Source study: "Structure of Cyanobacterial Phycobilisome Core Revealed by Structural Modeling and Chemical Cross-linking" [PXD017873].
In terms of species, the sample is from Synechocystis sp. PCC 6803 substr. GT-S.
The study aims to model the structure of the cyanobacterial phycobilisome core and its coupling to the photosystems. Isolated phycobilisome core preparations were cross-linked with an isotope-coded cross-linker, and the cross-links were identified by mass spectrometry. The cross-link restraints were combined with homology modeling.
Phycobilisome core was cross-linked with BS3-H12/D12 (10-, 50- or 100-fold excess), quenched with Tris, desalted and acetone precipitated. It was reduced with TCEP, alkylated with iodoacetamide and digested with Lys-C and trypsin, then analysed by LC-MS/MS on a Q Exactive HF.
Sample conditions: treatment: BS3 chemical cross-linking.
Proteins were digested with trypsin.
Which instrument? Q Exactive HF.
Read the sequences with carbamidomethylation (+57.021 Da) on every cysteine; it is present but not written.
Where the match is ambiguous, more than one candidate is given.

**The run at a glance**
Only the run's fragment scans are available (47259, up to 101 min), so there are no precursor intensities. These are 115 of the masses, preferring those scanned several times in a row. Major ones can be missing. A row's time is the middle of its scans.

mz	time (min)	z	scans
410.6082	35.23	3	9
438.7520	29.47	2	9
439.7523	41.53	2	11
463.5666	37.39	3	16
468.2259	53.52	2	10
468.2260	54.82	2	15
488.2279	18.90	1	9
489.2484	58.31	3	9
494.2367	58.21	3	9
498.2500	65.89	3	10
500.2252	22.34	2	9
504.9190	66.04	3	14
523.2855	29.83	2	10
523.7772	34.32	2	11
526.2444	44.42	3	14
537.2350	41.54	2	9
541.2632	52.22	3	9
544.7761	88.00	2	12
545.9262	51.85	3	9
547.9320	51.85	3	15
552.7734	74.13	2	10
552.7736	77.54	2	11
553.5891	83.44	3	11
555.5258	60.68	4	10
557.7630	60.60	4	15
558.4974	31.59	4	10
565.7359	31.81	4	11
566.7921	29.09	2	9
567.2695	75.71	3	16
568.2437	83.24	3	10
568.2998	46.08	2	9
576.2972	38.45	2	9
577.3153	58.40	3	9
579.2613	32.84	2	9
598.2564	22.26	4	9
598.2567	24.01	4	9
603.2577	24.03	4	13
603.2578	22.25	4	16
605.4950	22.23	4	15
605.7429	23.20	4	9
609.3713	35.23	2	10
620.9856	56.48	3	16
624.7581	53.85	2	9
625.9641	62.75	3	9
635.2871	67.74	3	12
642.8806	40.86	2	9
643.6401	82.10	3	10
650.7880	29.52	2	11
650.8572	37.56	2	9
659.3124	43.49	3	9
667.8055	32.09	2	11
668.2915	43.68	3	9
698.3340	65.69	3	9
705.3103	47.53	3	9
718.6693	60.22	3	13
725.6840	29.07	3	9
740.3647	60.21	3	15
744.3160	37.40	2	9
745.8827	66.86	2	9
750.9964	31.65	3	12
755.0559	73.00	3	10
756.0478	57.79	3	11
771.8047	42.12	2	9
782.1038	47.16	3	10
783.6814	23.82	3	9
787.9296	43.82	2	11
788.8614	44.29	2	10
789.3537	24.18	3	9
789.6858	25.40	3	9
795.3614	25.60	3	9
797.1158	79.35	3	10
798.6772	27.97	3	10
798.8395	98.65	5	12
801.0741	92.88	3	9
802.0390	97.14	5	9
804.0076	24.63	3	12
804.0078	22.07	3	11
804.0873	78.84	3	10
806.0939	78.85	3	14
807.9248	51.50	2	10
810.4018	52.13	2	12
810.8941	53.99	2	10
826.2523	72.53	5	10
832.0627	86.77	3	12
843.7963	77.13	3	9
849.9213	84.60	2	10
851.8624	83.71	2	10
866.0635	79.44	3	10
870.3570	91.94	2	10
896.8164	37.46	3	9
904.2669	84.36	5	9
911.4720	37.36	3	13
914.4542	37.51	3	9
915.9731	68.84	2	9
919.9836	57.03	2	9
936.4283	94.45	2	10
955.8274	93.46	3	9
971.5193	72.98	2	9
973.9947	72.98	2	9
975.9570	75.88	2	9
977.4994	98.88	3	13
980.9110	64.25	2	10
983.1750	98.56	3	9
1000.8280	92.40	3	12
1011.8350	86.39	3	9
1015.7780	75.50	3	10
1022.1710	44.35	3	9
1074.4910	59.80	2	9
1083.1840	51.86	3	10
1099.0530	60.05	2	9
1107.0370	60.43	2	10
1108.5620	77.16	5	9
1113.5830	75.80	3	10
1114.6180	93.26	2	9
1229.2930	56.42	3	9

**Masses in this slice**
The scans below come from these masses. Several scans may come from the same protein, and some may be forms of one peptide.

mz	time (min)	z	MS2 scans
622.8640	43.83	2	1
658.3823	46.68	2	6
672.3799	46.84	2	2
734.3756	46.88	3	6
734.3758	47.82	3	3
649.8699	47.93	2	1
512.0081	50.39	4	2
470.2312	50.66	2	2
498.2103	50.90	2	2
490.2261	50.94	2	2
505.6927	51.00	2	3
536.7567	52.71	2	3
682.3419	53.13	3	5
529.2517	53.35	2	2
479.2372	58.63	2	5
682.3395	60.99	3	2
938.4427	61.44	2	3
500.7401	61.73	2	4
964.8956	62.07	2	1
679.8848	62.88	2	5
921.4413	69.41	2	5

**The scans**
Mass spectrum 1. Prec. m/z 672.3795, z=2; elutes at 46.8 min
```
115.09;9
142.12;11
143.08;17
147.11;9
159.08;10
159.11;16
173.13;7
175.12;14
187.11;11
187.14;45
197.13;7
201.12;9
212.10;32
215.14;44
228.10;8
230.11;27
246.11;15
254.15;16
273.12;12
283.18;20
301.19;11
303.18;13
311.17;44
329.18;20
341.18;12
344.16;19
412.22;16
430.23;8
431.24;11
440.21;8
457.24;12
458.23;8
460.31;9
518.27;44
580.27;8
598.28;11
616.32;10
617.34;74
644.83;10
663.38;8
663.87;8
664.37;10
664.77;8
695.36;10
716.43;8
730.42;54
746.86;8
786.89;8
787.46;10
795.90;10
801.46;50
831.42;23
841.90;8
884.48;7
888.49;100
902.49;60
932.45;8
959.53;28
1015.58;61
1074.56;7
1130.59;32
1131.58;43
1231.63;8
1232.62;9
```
Ion assignments: y10 1015.58 | y9 902.49 | b4-H2O 311.17 | b3-H2O 212.10 | b3 230.11 | b4 329.18 | b2 143.08 | a4 301.19 | y8 787.46 | precursor-NH3++ 13C 664.37 | y1 147.11 | y4 460.31 | a2 115.09 | precursor-NH3++ 663.87 | y7 716.43 | y9-H2O 884.48
Rank 1: AASVIS[Formyl]ANAATIVK - 90%
From: Allophycocyanin beta chain (apcB, Q01952)

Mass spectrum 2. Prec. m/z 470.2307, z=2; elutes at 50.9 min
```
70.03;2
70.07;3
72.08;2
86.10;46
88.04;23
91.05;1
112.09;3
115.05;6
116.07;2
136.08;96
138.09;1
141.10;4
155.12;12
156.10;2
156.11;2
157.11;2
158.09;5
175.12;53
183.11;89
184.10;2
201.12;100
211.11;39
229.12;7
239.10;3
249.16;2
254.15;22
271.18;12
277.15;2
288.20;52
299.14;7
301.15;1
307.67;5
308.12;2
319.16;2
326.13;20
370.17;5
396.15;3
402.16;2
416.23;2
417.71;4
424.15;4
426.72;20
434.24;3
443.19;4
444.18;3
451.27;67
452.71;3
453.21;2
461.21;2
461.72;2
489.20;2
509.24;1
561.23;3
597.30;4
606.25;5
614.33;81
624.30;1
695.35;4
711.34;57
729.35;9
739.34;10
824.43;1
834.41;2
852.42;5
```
Ion assignments: a2 201.12 | imm(Y) 136.08 | y4 614.33 | y3 451.27 | y5 711.34 | y1 175.12 | y2 288.20 | imm(L/I) 86.10 | b2-H2O 211.11 | a1 88.04 | b3 326.13 | y2-NH3 271.18 | b2 229.12 | y4++ 307.67 | y1-NH3 158.09 | internal D[Dehydrated]YY 424.15 | y4-NH3 597.30 | y3-NH3 434.24 | imm(R-NH3) 112.09 | internal YL-CO 249.16 | b4 489.20 | precursor-NH3++ 461.72 | b3-H2O 308.12 | y1-H2O 157.11 | internal YL 277.15 | y6 824.43
Rank 1: DLD[Dehydrated]YYLR - 85%
From: Allophycocyanin beta chain (apcB, Q01952)

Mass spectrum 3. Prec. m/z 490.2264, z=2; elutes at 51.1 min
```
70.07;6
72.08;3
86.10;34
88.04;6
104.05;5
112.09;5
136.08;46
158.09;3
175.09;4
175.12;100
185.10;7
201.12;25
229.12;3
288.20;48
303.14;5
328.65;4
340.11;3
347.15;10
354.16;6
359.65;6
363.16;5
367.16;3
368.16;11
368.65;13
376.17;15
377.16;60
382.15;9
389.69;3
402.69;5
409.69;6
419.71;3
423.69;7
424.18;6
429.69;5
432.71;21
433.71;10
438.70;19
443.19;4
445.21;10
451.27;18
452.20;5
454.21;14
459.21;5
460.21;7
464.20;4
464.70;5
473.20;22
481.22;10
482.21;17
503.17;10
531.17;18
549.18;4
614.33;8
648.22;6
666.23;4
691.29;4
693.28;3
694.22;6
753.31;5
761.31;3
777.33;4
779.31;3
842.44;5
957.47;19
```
Against scan 2, this peptide measures about 39.99 Da heavier. Recurring here: that scan's b2, y1, y2, y3 and y4.
Ion assignments: y1 175.12 | y2 288.20 | imm(Y) 136.08 | imm(L/I) 86.10 | a2 201.12 | y6++ 432.71 | y3 451.27 | precursor-H2O++ 481.22 | y4 614.33 | a1 88.04 | imm(R-NH3) 112.09 | b2 229.12 | y5-H2O++ 367.16 | y1-NH3 158.09
Rank 1: DLDYYLR and a sodium ion in place of a proton (+21.982 Da), position not fixed by the fragments - 90%
From: Allophycocyanin beta chain (apcB, Q01952)

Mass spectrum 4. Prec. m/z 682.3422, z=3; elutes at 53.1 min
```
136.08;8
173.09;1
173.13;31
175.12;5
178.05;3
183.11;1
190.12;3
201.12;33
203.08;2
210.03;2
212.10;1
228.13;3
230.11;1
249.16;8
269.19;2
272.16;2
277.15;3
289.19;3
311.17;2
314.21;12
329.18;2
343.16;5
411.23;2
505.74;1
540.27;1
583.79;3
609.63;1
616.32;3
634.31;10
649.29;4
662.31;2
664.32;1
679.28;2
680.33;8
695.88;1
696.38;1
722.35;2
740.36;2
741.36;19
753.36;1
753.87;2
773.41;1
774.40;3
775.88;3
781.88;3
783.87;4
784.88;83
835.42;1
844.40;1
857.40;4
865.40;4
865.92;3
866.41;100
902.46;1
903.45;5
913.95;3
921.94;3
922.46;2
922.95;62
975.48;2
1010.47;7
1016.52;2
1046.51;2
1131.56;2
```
Ion assignments: nothing assigned
Rank 1: no peptide assigned

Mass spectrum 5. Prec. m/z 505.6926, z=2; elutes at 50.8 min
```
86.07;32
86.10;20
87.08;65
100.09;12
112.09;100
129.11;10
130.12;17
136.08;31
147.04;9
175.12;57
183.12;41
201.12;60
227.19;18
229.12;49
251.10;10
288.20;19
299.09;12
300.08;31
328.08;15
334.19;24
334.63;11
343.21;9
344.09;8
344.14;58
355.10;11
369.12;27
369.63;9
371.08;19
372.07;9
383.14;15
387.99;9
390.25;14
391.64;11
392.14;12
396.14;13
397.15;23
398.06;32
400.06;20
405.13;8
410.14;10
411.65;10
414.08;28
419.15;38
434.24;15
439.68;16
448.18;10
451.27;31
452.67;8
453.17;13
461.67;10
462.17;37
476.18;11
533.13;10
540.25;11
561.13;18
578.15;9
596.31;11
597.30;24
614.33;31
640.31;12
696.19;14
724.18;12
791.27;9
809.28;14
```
Relative to scan 3, the neutral mass is about 30.93 Da heavier. Shared peaks include scan 3's b2, y1, y2, y3 and y4. Shifted by that mass, divided by the ion's charge: scan 3's y6++ to 448.18.
Ion assignments: imm(R-NH3) 112.09 | a2 201.12 | y1 175.12 | b2 229.12 | y3 451.27 | y4 614.33 | imm(Y) 136.08 | y4-NH3 597.30 | imm(L/I) 86.10 | y2 288.20 | y3-NH3 434.24 | y5++ 391.64 | y4-H2O 596.31 | imm(R) 129.11 | y6++ 448.18
Rank 1: DLDYYLR plus an iron(III) ion in place of three protons (+52.911 Da), site not determined - 90%
From: Allophycocyanin beta chain (apcB, Q01952)

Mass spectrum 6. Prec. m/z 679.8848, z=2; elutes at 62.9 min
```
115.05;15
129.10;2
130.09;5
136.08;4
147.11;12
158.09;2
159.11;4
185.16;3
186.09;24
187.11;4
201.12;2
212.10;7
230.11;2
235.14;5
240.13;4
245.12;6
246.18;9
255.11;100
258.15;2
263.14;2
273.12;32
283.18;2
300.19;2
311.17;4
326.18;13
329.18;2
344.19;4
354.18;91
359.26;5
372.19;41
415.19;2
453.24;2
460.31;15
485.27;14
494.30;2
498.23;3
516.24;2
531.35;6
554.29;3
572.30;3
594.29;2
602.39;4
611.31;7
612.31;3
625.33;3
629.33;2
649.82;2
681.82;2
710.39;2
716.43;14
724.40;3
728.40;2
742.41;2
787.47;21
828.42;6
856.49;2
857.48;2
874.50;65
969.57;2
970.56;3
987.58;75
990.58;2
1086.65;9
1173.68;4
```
Relative to scan 1, this peptide measures about 15.01 Da heavier. Recurring here: that scan's y1, y4, y7 and y8.
Ion assignments: b3-H2O 255.11 | b4-H2O 354.18 | y10 987.58 | y9 874.50 | b4 372.19 | b3 273.12 | b2 186.09 | y8 787.47 | b1 115.05 | y4 460.31 | y7 716.43 | b5 485.27 | y1 147.11 | y11 1086.65 | y2 246.18 | y5 531.35 | b9 828.42 | a3 245.12 | y3 359.26 | y1-NH3 130.09 | internal ASV-H2O 240.13 | y6 602.39 | internal SV 187.11 | y12 1173.68 | a4 344.19 | internal SV-CO 159.11 | b6-H2O 554.29 | y10-NH3 970.56 | b7-H2O 625.33 | b6 572.30 | y10++ 494.30 | internal IS 201.12 | internal ASV 258.15 | y10-H2O 969.57 | internal SVI 300.19 | y9-H2O 856.49 | y1-H2O 129.10 | a2 158.09 | y9-NH3 857.48
Rank 1: [Carbamyl]-AASVISANAATIVK - 90%
From: Allophycocyanin beta chain (apcB, Q01952)

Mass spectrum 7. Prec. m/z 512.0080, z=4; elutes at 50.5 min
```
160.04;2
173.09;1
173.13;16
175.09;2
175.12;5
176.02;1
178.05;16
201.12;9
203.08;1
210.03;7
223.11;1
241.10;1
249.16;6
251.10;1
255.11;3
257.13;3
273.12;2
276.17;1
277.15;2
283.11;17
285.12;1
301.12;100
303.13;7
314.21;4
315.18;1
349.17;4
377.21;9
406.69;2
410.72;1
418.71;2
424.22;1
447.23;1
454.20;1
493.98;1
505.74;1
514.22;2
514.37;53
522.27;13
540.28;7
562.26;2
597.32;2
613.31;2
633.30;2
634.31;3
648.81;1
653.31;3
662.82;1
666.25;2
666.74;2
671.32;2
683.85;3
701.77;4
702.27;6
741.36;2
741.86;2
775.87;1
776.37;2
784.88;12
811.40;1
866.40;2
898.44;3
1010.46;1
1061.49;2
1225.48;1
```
Ion assignments: nothing assigned
Rank 1: no confident match

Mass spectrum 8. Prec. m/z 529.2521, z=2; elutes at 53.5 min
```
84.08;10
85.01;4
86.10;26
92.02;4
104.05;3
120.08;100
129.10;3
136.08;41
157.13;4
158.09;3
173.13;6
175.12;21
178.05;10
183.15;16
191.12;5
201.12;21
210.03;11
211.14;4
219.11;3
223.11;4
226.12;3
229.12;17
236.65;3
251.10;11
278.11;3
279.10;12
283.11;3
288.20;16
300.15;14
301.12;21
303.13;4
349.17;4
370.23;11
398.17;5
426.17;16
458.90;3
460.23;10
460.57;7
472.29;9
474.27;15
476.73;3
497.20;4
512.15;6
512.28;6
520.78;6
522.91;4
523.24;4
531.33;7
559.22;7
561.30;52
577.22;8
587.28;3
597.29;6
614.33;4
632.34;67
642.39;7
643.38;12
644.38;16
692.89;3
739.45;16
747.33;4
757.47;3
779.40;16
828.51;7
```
Ion assignments: imm(F) 120.08 | y6 632.34 | y5 561.30 | imm(Y) 136.08 | imm(L/I) 86.10 | y1 175.12 | y7 779.40 | b3 426.17 | y2 288.20 | y4 474.27 | internal GEL 300.15 | b2 279.10 | a2 251.10 | a3 398.17 | internal FA-CO 191.12 | y6-H2O 614.33 | b4 497.20 | internal FA 219.11 | y1-NH3 158.09
Rank 1: S[Formyl]YFASGELR - 45%; else [Formyl]-SYFASGELR - 45%
From: Allophycocyanin beta chain (apcB, Q01952)

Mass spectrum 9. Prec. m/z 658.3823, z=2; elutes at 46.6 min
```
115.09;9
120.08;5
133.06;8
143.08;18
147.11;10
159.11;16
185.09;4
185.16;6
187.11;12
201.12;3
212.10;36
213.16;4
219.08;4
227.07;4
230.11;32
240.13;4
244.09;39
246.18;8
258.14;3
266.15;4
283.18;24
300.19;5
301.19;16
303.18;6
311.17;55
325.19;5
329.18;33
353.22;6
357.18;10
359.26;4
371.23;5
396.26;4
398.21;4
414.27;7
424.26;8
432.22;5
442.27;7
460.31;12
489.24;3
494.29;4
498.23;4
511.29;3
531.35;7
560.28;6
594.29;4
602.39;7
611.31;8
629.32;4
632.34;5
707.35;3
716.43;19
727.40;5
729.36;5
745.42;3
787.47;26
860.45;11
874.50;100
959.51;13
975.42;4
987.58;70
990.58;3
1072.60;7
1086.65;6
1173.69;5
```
Relative to scan 1, the neutral mass is about 27.99 Da lighter. Shared peaks include scan 1's b2, b3, b4, y1, y4, y7 and y8. Moved by the same mass: scan 1's y9 to 874.50, y10 to 987.58.
Ion assignments: y9 874.50 | y10 987.58 | b4-H2O 311.17 | b3-H2O 212.10 | b4 329.18 | b3 230.11 | y8 787.47 | y7 716.43 | b2 143.08 | a4 301.19 | internal SV-CO 159.11 | internal SV 187.11 | y4 460.31 | y1 147.11 | a2 115.09 | y2 246.18 | b5-H2O 424.26 | y5 531.35 | a5 414.27 | y6 602.39 | b5 442.27 | y11 1086.65 | internal VI-CO 185.16 | y12 1173.69 | internal SVI 300.19 | internal ASVI 371.23 | internal VI 213.16 | internal ASV-H2O 240.13 | y3 359.26 | y10++ 494.29 | b6-H2O 511.29 | internal IS 201.12 | internal ASV 258.14
Rank 1: AASVISANAATIVK - 99%
From: Allophycocyanin beta chain (apcB, Q01952)
Probably co-isolated: DQIVDLTVGNNK [z=2] - b2 244.09 | b3 357.18 | y4 432.22 | y6 632.34 | y7 745.42 | y8 860.45 | y9 959.51 | y10 1072.60

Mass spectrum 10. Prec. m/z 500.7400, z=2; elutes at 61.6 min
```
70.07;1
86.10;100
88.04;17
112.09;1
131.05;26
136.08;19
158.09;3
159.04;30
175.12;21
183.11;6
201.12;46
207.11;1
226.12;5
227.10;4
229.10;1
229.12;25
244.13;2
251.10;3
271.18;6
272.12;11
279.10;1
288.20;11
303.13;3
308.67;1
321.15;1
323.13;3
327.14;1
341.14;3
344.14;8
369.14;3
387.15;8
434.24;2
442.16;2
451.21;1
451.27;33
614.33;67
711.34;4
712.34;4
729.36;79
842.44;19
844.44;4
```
Against scan 5, this peptide measures about 9.91 Da lighter. The peaks in common include that scan's y1, y2, y3 and y4.
Ion assignments: imm(L/I) 86.10 | y5 729.36 | y4 614.33 | internal LD-CO 201.12 | y3 451.27 | b1 159.04 | a1 131.05 | internal LD 229.12 | y1 175.12 | imm(Y) 136.08 | y6 842.44 | imm(D) 88.04 | y2 288.20 | b2 272.12 | b3 387.15 | y2-NH3 271.18 | y5-H2O 711.34 | b3-H2O 369.14 | internal DY-CO 251.10 | y1-NH3 158.09 | y3-NH3 434.24 | a2 244.13 | internal DYY 442.16 | internal DY 279.10 | internal YY 327.14 | imm(R-NH3) 112.09
Rank 1: [Carbamyl]-DLDYYLR - 90%
From: Allophycocyanin beta chain (apcB, Q01952)

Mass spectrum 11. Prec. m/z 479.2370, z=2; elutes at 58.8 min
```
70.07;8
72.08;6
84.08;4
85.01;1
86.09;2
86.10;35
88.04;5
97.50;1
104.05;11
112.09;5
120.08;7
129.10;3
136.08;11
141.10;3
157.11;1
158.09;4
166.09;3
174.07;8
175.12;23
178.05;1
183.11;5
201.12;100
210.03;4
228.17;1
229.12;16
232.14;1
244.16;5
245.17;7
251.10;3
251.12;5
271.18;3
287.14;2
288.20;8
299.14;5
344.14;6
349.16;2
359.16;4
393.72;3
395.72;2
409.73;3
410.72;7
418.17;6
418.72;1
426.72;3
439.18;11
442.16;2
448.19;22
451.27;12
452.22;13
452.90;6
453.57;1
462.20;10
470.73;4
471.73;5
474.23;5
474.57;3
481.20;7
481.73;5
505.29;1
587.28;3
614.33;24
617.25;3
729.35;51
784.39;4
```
Compared with scan 2, this peptide measures about 18.01 Da heavier. The peaks in common include that scan's b2, y1, y2, y3 and y4. Shifted by that mass: that scan's b3 to 344.14, y5 to 729.35.
Ion assignments: a2 201.12 | y5 729.35 | imm(L/I) 86.10 | y4 614.33 | y1 175.12 | b2 229.12 | y3 451.27 | imm(Y) 136.08 | y2 288.20 | b3 344.14 | a1 88.04 | imm(R-NH3) 112.09 | precursor-NH3++ 470.73 | y1-NH3 158.09 | y2-NH3 271.18 | internal DYY 442.16 | y1-H2O 157.11
Rank 1: DLDYYLR - 99%
From: Allophycocyanin beta chain (apcB, Q01952)

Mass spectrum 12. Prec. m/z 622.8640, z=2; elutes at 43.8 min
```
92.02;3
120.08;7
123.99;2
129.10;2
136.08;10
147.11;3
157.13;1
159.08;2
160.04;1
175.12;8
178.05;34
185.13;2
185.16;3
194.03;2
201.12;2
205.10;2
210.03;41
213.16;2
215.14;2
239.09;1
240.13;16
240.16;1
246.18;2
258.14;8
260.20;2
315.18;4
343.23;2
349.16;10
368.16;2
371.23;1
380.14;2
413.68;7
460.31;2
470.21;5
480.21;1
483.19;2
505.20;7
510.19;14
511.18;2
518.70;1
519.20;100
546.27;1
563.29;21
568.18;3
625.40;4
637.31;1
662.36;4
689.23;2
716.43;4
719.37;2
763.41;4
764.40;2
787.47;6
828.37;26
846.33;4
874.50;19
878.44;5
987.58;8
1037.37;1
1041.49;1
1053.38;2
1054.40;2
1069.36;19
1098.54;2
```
Compared with scan 9, the neutral mass is about 71.04 Da lighter. Recurring here: scan 9's y1, y2, y4, y7, y8, y9 and y10. Moved by the same mass: that scan's b3 to 159.08 (b2 here), b4 to 258.14 (b3 here), b5 to 371.23 (b4 here).
Ion assignments: y9 874.50 | b3-H2O 240.13 | y10 987.58 | b3 258.14 | y8 787.47 | y7 716.43 | y1 147.11 | y4 460.31 | b2 159.08 | y1-H2O 129.10 | y2 246.18 | a4 343.23 | b4 371.23
Rank 1: ASVISANAATIVK - 99%
From: Allophycocyanin beta chain (apcB, Q01952)

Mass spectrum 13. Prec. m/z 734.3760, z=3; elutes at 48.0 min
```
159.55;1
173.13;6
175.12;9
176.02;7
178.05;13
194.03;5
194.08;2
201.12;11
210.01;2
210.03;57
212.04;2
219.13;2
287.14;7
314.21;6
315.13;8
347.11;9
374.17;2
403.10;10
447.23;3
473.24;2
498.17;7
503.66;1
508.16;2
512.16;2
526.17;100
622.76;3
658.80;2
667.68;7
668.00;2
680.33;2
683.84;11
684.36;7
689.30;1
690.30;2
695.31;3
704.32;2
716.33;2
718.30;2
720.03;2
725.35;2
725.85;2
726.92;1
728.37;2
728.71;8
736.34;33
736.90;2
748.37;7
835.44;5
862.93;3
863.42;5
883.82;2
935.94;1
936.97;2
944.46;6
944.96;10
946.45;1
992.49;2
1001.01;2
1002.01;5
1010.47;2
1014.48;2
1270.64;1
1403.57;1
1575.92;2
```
Ion assignments: nothing assigned
Rank 1: unknown

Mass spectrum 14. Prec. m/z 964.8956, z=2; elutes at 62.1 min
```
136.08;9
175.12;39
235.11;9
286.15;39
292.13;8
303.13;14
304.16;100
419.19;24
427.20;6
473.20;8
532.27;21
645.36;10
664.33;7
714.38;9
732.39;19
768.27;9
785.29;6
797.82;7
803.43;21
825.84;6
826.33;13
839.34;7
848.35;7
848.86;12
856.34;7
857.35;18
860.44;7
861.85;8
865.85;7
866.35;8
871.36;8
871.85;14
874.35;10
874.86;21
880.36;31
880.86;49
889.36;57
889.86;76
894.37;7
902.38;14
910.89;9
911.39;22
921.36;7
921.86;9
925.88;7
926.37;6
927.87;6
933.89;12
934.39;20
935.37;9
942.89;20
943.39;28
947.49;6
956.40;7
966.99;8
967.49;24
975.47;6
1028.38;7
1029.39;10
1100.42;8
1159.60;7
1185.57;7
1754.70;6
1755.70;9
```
Ion assignments: y2 304.16 | y1 175.12 | y2-H2O 286.15 | y3 419.19 | y16-NH3++ 874.86 | y7 803.43 | y4 532.27 | y6 732.39 | y5 645.36 | y6-H2O 714.38 | imm(Y) 136.08 | b2 235.11 | y9 1028.38 | y15-NH3++ 839.34
Rank 1: YATYAM[Oxidation]LAGDASILDER, carrying an iron(III) ion in place of three protons (+52.911 Da) at an undetermined site - 90%
From: Allophycocyanin beta chain (apcB, Q01952)

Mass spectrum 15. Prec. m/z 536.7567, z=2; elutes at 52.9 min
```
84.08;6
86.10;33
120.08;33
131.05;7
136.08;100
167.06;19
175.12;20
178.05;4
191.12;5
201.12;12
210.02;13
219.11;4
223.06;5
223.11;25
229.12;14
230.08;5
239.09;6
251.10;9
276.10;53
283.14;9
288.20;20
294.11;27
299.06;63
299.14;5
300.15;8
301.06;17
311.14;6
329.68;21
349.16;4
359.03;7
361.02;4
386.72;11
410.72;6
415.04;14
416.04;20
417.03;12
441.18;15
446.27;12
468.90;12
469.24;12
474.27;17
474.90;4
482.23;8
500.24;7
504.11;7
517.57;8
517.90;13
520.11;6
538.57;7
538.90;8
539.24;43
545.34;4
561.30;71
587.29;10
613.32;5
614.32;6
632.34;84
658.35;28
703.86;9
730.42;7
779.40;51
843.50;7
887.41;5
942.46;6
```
Ion assignments: imm(Y) 136.08 | y6 632.34 | y5 561.30 | b2-H2O 276.10 | y7 779.40 | imm(F) 120.08 | imm(L/I) 86.10 | b2 294.11 | y1 175.12 | y2 288.20 | y4 474.27 | b3 441.18 | internal YF-CO 283.14 | internal GEL 300.15 | b1 131.05 | y8 942.46 | y6-H2O 614.32 | internal YF 311.14 | internal FA-CO 191.12 | internal FA 219.11
Rank 1: [Carbamyl]-SYFASGELR - 90%
From: Allophycocyanin beta chain (apcB, Q01952)

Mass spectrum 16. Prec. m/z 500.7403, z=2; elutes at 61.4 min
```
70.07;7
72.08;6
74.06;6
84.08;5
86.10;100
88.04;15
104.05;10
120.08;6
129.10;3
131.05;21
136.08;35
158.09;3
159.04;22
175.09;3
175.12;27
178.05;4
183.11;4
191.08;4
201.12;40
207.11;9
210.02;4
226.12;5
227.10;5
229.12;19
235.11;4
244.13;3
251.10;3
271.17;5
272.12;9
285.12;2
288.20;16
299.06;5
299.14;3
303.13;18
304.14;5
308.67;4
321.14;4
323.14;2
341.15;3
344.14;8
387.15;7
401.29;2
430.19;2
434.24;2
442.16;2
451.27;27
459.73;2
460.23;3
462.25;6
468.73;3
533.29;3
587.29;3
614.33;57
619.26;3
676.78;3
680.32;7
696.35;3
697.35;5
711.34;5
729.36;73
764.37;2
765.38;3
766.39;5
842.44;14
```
The same precursor as scan 10 and at about the same time. The peaks in common include that scan's b2, b3, y1, y2, y3, y4, y5 and y6.
Ion assignments: imm(L/I) 86.10 | y5 729.36 | y4 614.33 | internal LD-CO 201.12 | imm(Y) 136.08 | y1 175.12 | y3 451.27 | b1 159.04 | a1 131.05 | internal LD 229.12 | y2 288.20 | imm(D) 88.04 | y6 842.44 | b2 272.12 | b3 387.15 | y2-NH3 271.17 | y5-H2O 711.34 | a2 244.13 | y1-NH3 158.09 | internal DYY 442.16 | y3-NH3 434.24
Rank 1: [Carbamyl]-DLDYYLR - 90%
From: Allophycocyanin beta chain (apcB, Q01952)

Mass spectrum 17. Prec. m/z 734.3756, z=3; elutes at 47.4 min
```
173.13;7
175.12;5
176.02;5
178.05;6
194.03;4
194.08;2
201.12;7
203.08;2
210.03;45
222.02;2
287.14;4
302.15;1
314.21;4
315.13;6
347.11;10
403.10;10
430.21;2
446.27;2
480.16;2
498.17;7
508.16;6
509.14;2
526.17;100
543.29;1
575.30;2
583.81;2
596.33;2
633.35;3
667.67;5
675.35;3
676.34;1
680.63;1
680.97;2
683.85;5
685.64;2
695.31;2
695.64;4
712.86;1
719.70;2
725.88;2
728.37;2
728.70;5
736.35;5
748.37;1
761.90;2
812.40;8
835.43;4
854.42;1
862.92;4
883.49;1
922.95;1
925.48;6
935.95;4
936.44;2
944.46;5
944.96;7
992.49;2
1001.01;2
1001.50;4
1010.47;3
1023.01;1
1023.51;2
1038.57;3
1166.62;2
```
Ion assignments: y16++ 13C 944.96 | a2 173.13 | b2 201.12 | precursor-NH3+++ 728.70 | y16++ 944.46 | y1 175.12 | y17+++ 667.67 | b3 314.21 | y17++ 13C 1001.50 | y15++ 862.92 | b17++ 935.95 | y17++ 1001.01 | y17-NH3++ 992.49 | precursor-H2O+++ 728.37 | y13++ 761.90 | y15-NH3++ 854.42
Rank 1: SLLYSDVTR[Methyl]PGGNMYTTRR - 20%; else SLLYSDVTRPGGNMYTTR[Methyl]R - 10%
From: Allophycocyanin beta chain (apcB, Q01952), if the peptide is right

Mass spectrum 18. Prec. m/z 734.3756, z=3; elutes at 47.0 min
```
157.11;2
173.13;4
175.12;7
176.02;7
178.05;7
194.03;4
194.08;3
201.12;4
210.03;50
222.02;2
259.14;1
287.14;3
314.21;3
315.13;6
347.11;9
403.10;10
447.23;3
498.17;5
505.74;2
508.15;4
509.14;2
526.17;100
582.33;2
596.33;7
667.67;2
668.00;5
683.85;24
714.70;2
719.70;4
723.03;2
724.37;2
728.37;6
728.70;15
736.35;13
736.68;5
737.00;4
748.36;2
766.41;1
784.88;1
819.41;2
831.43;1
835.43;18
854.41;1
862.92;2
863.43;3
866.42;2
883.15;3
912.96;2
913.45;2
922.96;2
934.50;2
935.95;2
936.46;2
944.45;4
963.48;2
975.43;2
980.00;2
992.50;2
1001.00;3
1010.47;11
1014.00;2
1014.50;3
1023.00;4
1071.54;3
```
Ion assignments: precursor-NH3+++ 728.70 | y1 175.12 | precursor-H2O+++ 728.37 | y17+++ 13C 668.00 | b2 201.12 | a2 173.13 | y16++ 944.45 | b18++ 13C 1014.50 | y17++ 1001.00 | y15++ 13C 863.43 | b3 314.21 | b18++ 1014.00 | y17-NH3++ 992.50 | y15++ 862.92 | y1-H2O 157.11 | y17+++ 667.67 | b17++ 935.95 | y14++ 819.41 | y15-NH3++ 854.41
Rank 1: SLLYSDVTR[Methyl]PGGNMYTTRR - 15%; else SLLYSD[Methyl]VTRPGGNMYTTRR - 15%; else SLLYSDVTRPGGNMYTTR[Methyl]R - 5%
From: Allophycocyanin beta chain (apcB, Q01952), if the peptide is right

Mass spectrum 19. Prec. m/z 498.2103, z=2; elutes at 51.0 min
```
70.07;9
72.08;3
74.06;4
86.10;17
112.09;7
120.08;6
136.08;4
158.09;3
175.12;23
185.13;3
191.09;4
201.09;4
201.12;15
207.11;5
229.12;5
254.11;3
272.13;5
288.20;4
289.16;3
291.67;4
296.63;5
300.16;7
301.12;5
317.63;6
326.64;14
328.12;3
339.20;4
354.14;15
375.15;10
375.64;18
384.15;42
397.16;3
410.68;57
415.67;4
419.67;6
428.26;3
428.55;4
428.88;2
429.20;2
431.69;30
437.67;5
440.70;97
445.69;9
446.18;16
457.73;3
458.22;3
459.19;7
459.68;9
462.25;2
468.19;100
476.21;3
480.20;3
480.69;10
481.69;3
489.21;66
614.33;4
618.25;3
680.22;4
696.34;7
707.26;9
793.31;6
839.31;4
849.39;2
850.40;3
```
Against scan 11, the neutral mass is about 37.95 Da heavier. The peaks in common include scan 11's b2, y1, y2 and y4.
Ion assignments: y6++ 440.70 | precursor-H2O++ 489.21 | y5++ 384.15 | y6-H2O++ 431.69 | y1 175.12 | y5-NH3++ 375.64 | imm(L/I) 86.10 | a2 201.12 | y5-H2O++ 375.15 | imm(R-NH3) 112.09 | b2 229.12 | y4 614.33 | y2 288.20 | imm(Y) 136.08 | y1-NH3 158.09
Rank 1: DLDYYLR with a calcium ion in place of two protons (+37.947 Da) (unlocalised) - 90%
From: Allophycocyanin beta chain (apcB, Q01952)

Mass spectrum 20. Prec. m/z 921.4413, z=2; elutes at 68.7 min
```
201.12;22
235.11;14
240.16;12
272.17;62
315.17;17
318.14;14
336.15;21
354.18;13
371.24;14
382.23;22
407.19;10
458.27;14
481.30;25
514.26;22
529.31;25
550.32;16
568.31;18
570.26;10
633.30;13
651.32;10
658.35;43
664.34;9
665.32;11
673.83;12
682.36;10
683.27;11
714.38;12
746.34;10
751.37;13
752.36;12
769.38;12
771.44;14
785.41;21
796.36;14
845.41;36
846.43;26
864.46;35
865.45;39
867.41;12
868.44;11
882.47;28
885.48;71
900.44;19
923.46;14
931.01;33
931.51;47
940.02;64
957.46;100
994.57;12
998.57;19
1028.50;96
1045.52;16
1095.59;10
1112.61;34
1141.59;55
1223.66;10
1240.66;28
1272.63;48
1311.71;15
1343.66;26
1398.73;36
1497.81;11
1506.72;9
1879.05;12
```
Ion assignments: y9 957.46 | y10 1028.50 | y11 1141.59 | y12 1272.63 | y13 1343.66 | y4 514.26 | y7 785.41 | b3 336.15 | y8 900.44 | b3-H2O 318.14 | b2 235.11 | b7-H2O 796.36 | b8-H2O 867.41 | y6 714.38 | internal ATYA 407.19 | b5 570.26 | y14 1506.72
Rank 1: YATYAMLAGDASILD[Dehydrated]ER - 70%; else YATYAMLAGDASILDE[Dehydrated]R - 15%
From: Allophycocyanin beta chain (apcB, Q01952)

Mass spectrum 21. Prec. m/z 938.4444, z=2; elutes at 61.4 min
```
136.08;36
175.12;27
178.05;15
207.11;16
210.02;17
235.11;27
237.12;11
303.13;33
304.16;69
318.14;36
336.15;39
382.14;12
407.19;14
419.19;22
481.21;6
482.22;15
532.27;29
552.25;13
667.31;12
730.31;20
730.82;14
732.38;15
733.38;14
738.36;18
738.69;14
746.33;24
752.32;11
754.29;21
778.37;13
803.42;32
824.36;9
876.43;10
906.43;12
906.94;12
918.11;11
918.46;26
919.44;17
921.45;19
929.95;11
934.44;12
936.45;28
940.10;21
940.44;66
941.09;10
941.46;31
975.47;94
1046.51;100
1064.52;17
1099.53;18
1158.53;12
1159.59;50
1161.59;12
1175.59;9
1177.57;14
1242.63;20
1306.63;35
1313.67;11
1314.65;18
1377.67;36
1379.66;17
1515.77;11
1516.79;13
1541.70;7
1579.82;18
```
Relative to scan 14, this peptide measures about 52.90 Da lighter. The peaks in common include that scan's b2, y1, y2, y3, y4, y6 and y7. Moved by the same mass: that scan's y9 to 975.47.
Ion assignments: y10 1046.51 | y9 975.47 | y2 304.16 | y11 1159.59 | b3 336.15 | imm(Y) 136.08 | y13 1377.67 | b3-H2O 318.14 | y12 1306.63 | y7 803.42 | y4 532.27 | b2 235.11 | y1 175.12 | y8 918.46 | y3 419.19 | y12-CH4SO 1242.63 | a2 207.11 | y6 732.38 | internal ATYA 407.19 | b5-H2O 552.25 | internal YAM[Oxidation] 382.14 | y13-CH4SO 1313.67 | b4-H2O 481.21
Rank 1: YATYAM[Oxidation]LAGDASILDER - 99%
From: Allophycocyanin beta chain (apcB, Q01952)

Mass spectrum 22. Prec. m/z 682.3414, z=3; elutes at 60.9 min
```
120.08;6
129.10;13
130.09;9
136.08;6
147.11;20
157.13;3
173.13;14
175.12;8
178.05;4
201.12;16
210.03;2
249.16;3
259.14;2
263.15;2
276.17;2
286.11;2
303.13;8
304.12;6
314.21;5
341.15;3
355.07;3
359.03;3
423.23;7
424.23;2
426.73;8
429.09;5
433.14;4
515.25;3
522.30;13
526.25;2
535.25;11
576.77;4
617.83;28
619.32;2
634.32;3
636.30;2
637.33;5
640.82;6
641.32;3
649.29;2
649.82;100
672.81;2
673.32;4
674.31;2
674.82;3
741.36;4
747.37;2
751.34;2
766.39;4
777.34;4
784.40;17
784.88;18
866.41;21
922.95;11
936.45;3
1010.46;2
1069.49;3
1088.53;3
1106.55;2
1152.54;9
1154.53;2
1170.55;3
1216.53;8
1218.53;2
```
Ion assignments: nothing assigned
Rank 1: no peptide assigned

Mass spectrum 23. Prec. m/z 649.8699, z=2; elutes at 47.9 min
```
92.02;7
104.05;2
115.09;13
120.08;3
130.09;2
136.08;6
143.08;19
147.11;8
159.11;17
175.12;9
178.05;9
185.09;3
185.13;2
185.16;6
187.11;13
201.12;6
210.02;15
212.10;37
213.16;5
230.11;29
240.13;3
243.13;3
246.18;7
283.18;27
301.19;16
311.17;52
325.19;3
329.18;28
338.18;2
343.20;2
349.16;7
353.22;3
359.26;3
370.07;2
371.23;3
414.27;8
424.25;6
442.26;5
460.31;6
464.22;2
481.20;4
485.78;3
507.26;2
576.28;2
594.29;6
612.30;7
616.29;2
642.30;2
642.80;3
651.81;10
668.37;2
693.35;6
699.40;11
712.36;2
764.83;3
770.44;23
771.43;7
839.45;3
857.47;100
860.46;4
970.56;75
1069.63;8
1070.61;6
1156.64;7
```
Compared with scan 9, the neutral mass is about 17.02 Da lighter. Shared peaks include scan 9's b2, b3, b4, b5, y1, y2, y3 and y4. Shifted by that mass, divided by the ion's charge: that scan's y7 to 699.40, y8 to 770.44, y9 to 857.47, y10 to 970.56, y10++ to 485.78.
Ion assignments: y9 857.47 | y10 970.56 | b4-H2O 311.17 | b3-H2O 212.10 | b3 230.11 | b4 329.18 | y8 770.44 | b2 143.08 | internal SV-CO 159.11 | a4 301.19 | a2 115.09 | internal SV 187.11 | y7 699.40 | y11 1069.63 | y1 147.11 | a5 414.27 | y2 246.18 | internal IS 201.12 | b5-H2O 424.25 | internal VI-CO 185.16 | y4 460.31 | b5 442.26 | internal VI 213.16 | internal ASVI 371.23 | y10++ 485.78 | y3 359.26 | y9-H2O 839.45 | y1-NH3 130.09
Rank 1: AASVISAN[Ammonia-loss]AATIVK - 70%
From: Allophycocyanin beta chain (apcB, Q01952), if the peptide is right

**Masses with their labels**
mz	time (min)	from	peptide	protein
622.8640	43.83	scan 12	ASVISANAATIVK	apcB
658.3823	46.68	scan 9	AASVISANAATIVK	apcB
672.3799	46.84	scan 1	AASVIS[Formyl]ANAATIVK	apcB
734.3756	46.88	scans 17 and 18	SLLYSDVTR[Methyl]PGGNMYTTRR (only a guess)	apcB, if the peptide is right
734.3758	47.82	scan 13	unassigned	-
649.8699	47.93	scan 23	AASVISAN[Ammonia-loss]AATIVK (uncertain)	apcB, if the peptide is right
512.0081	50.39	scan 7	unassigned	-
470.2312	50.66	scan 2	DLD[Dehydrated]YYLR	apcB
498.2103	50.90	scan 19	DLDYYLR, carrying a calcium ion in place of two protons (+37.947 Da) at an undetermined site	apcB
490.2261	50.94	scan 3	DLDYYLR with a sodium ion in place of a proton (+21.982 Da); the site is not settled	apcB
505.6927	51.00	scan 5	DLDYYLR, carrying an iron(III) ion in place of three protons (+52.911 Da) at an undetermined site	apcB
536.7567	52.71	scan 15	[Carbamyl]-SYFASGELR	apcB
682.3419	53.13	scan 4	unassigned	-
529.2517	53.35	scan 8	S[Formyl]YFASGELR (site uncertain)	apcB
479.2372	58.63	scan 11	DLDYYLR	apcB
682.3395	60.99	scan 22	unassigned	-
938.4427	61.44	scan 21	YATYAM[Oxidation]LAGDASILDER	apcB
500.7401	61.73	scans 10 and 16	[Carbamyl]-DLDYYLR	apcB
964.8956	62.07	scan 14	YATYAM[Oxidation]LAGDASILDER with an iron(III) ion in place of three protons (+52.911 Da); the site is not settled	apcB
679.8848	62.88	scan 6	[Carbamyl]-AASVISANAATIVK	apcB
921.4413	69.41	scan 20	YATYAMLAGDASILD[Dehydrated]ER (site uncertain)	apcB

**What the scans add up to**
- Scans 1, 2, 3, 5, 6, 8, 9, 10, 11, 12, 14, 15, 16, 19, 20 and 21: 5 peptides of Allophycocyanin beta chain (apcB, Q01952). These scans cover residues 29-37, 40-53 and 84-107 of its 161 residues. Scans 17, 18 and 23 may belong here too.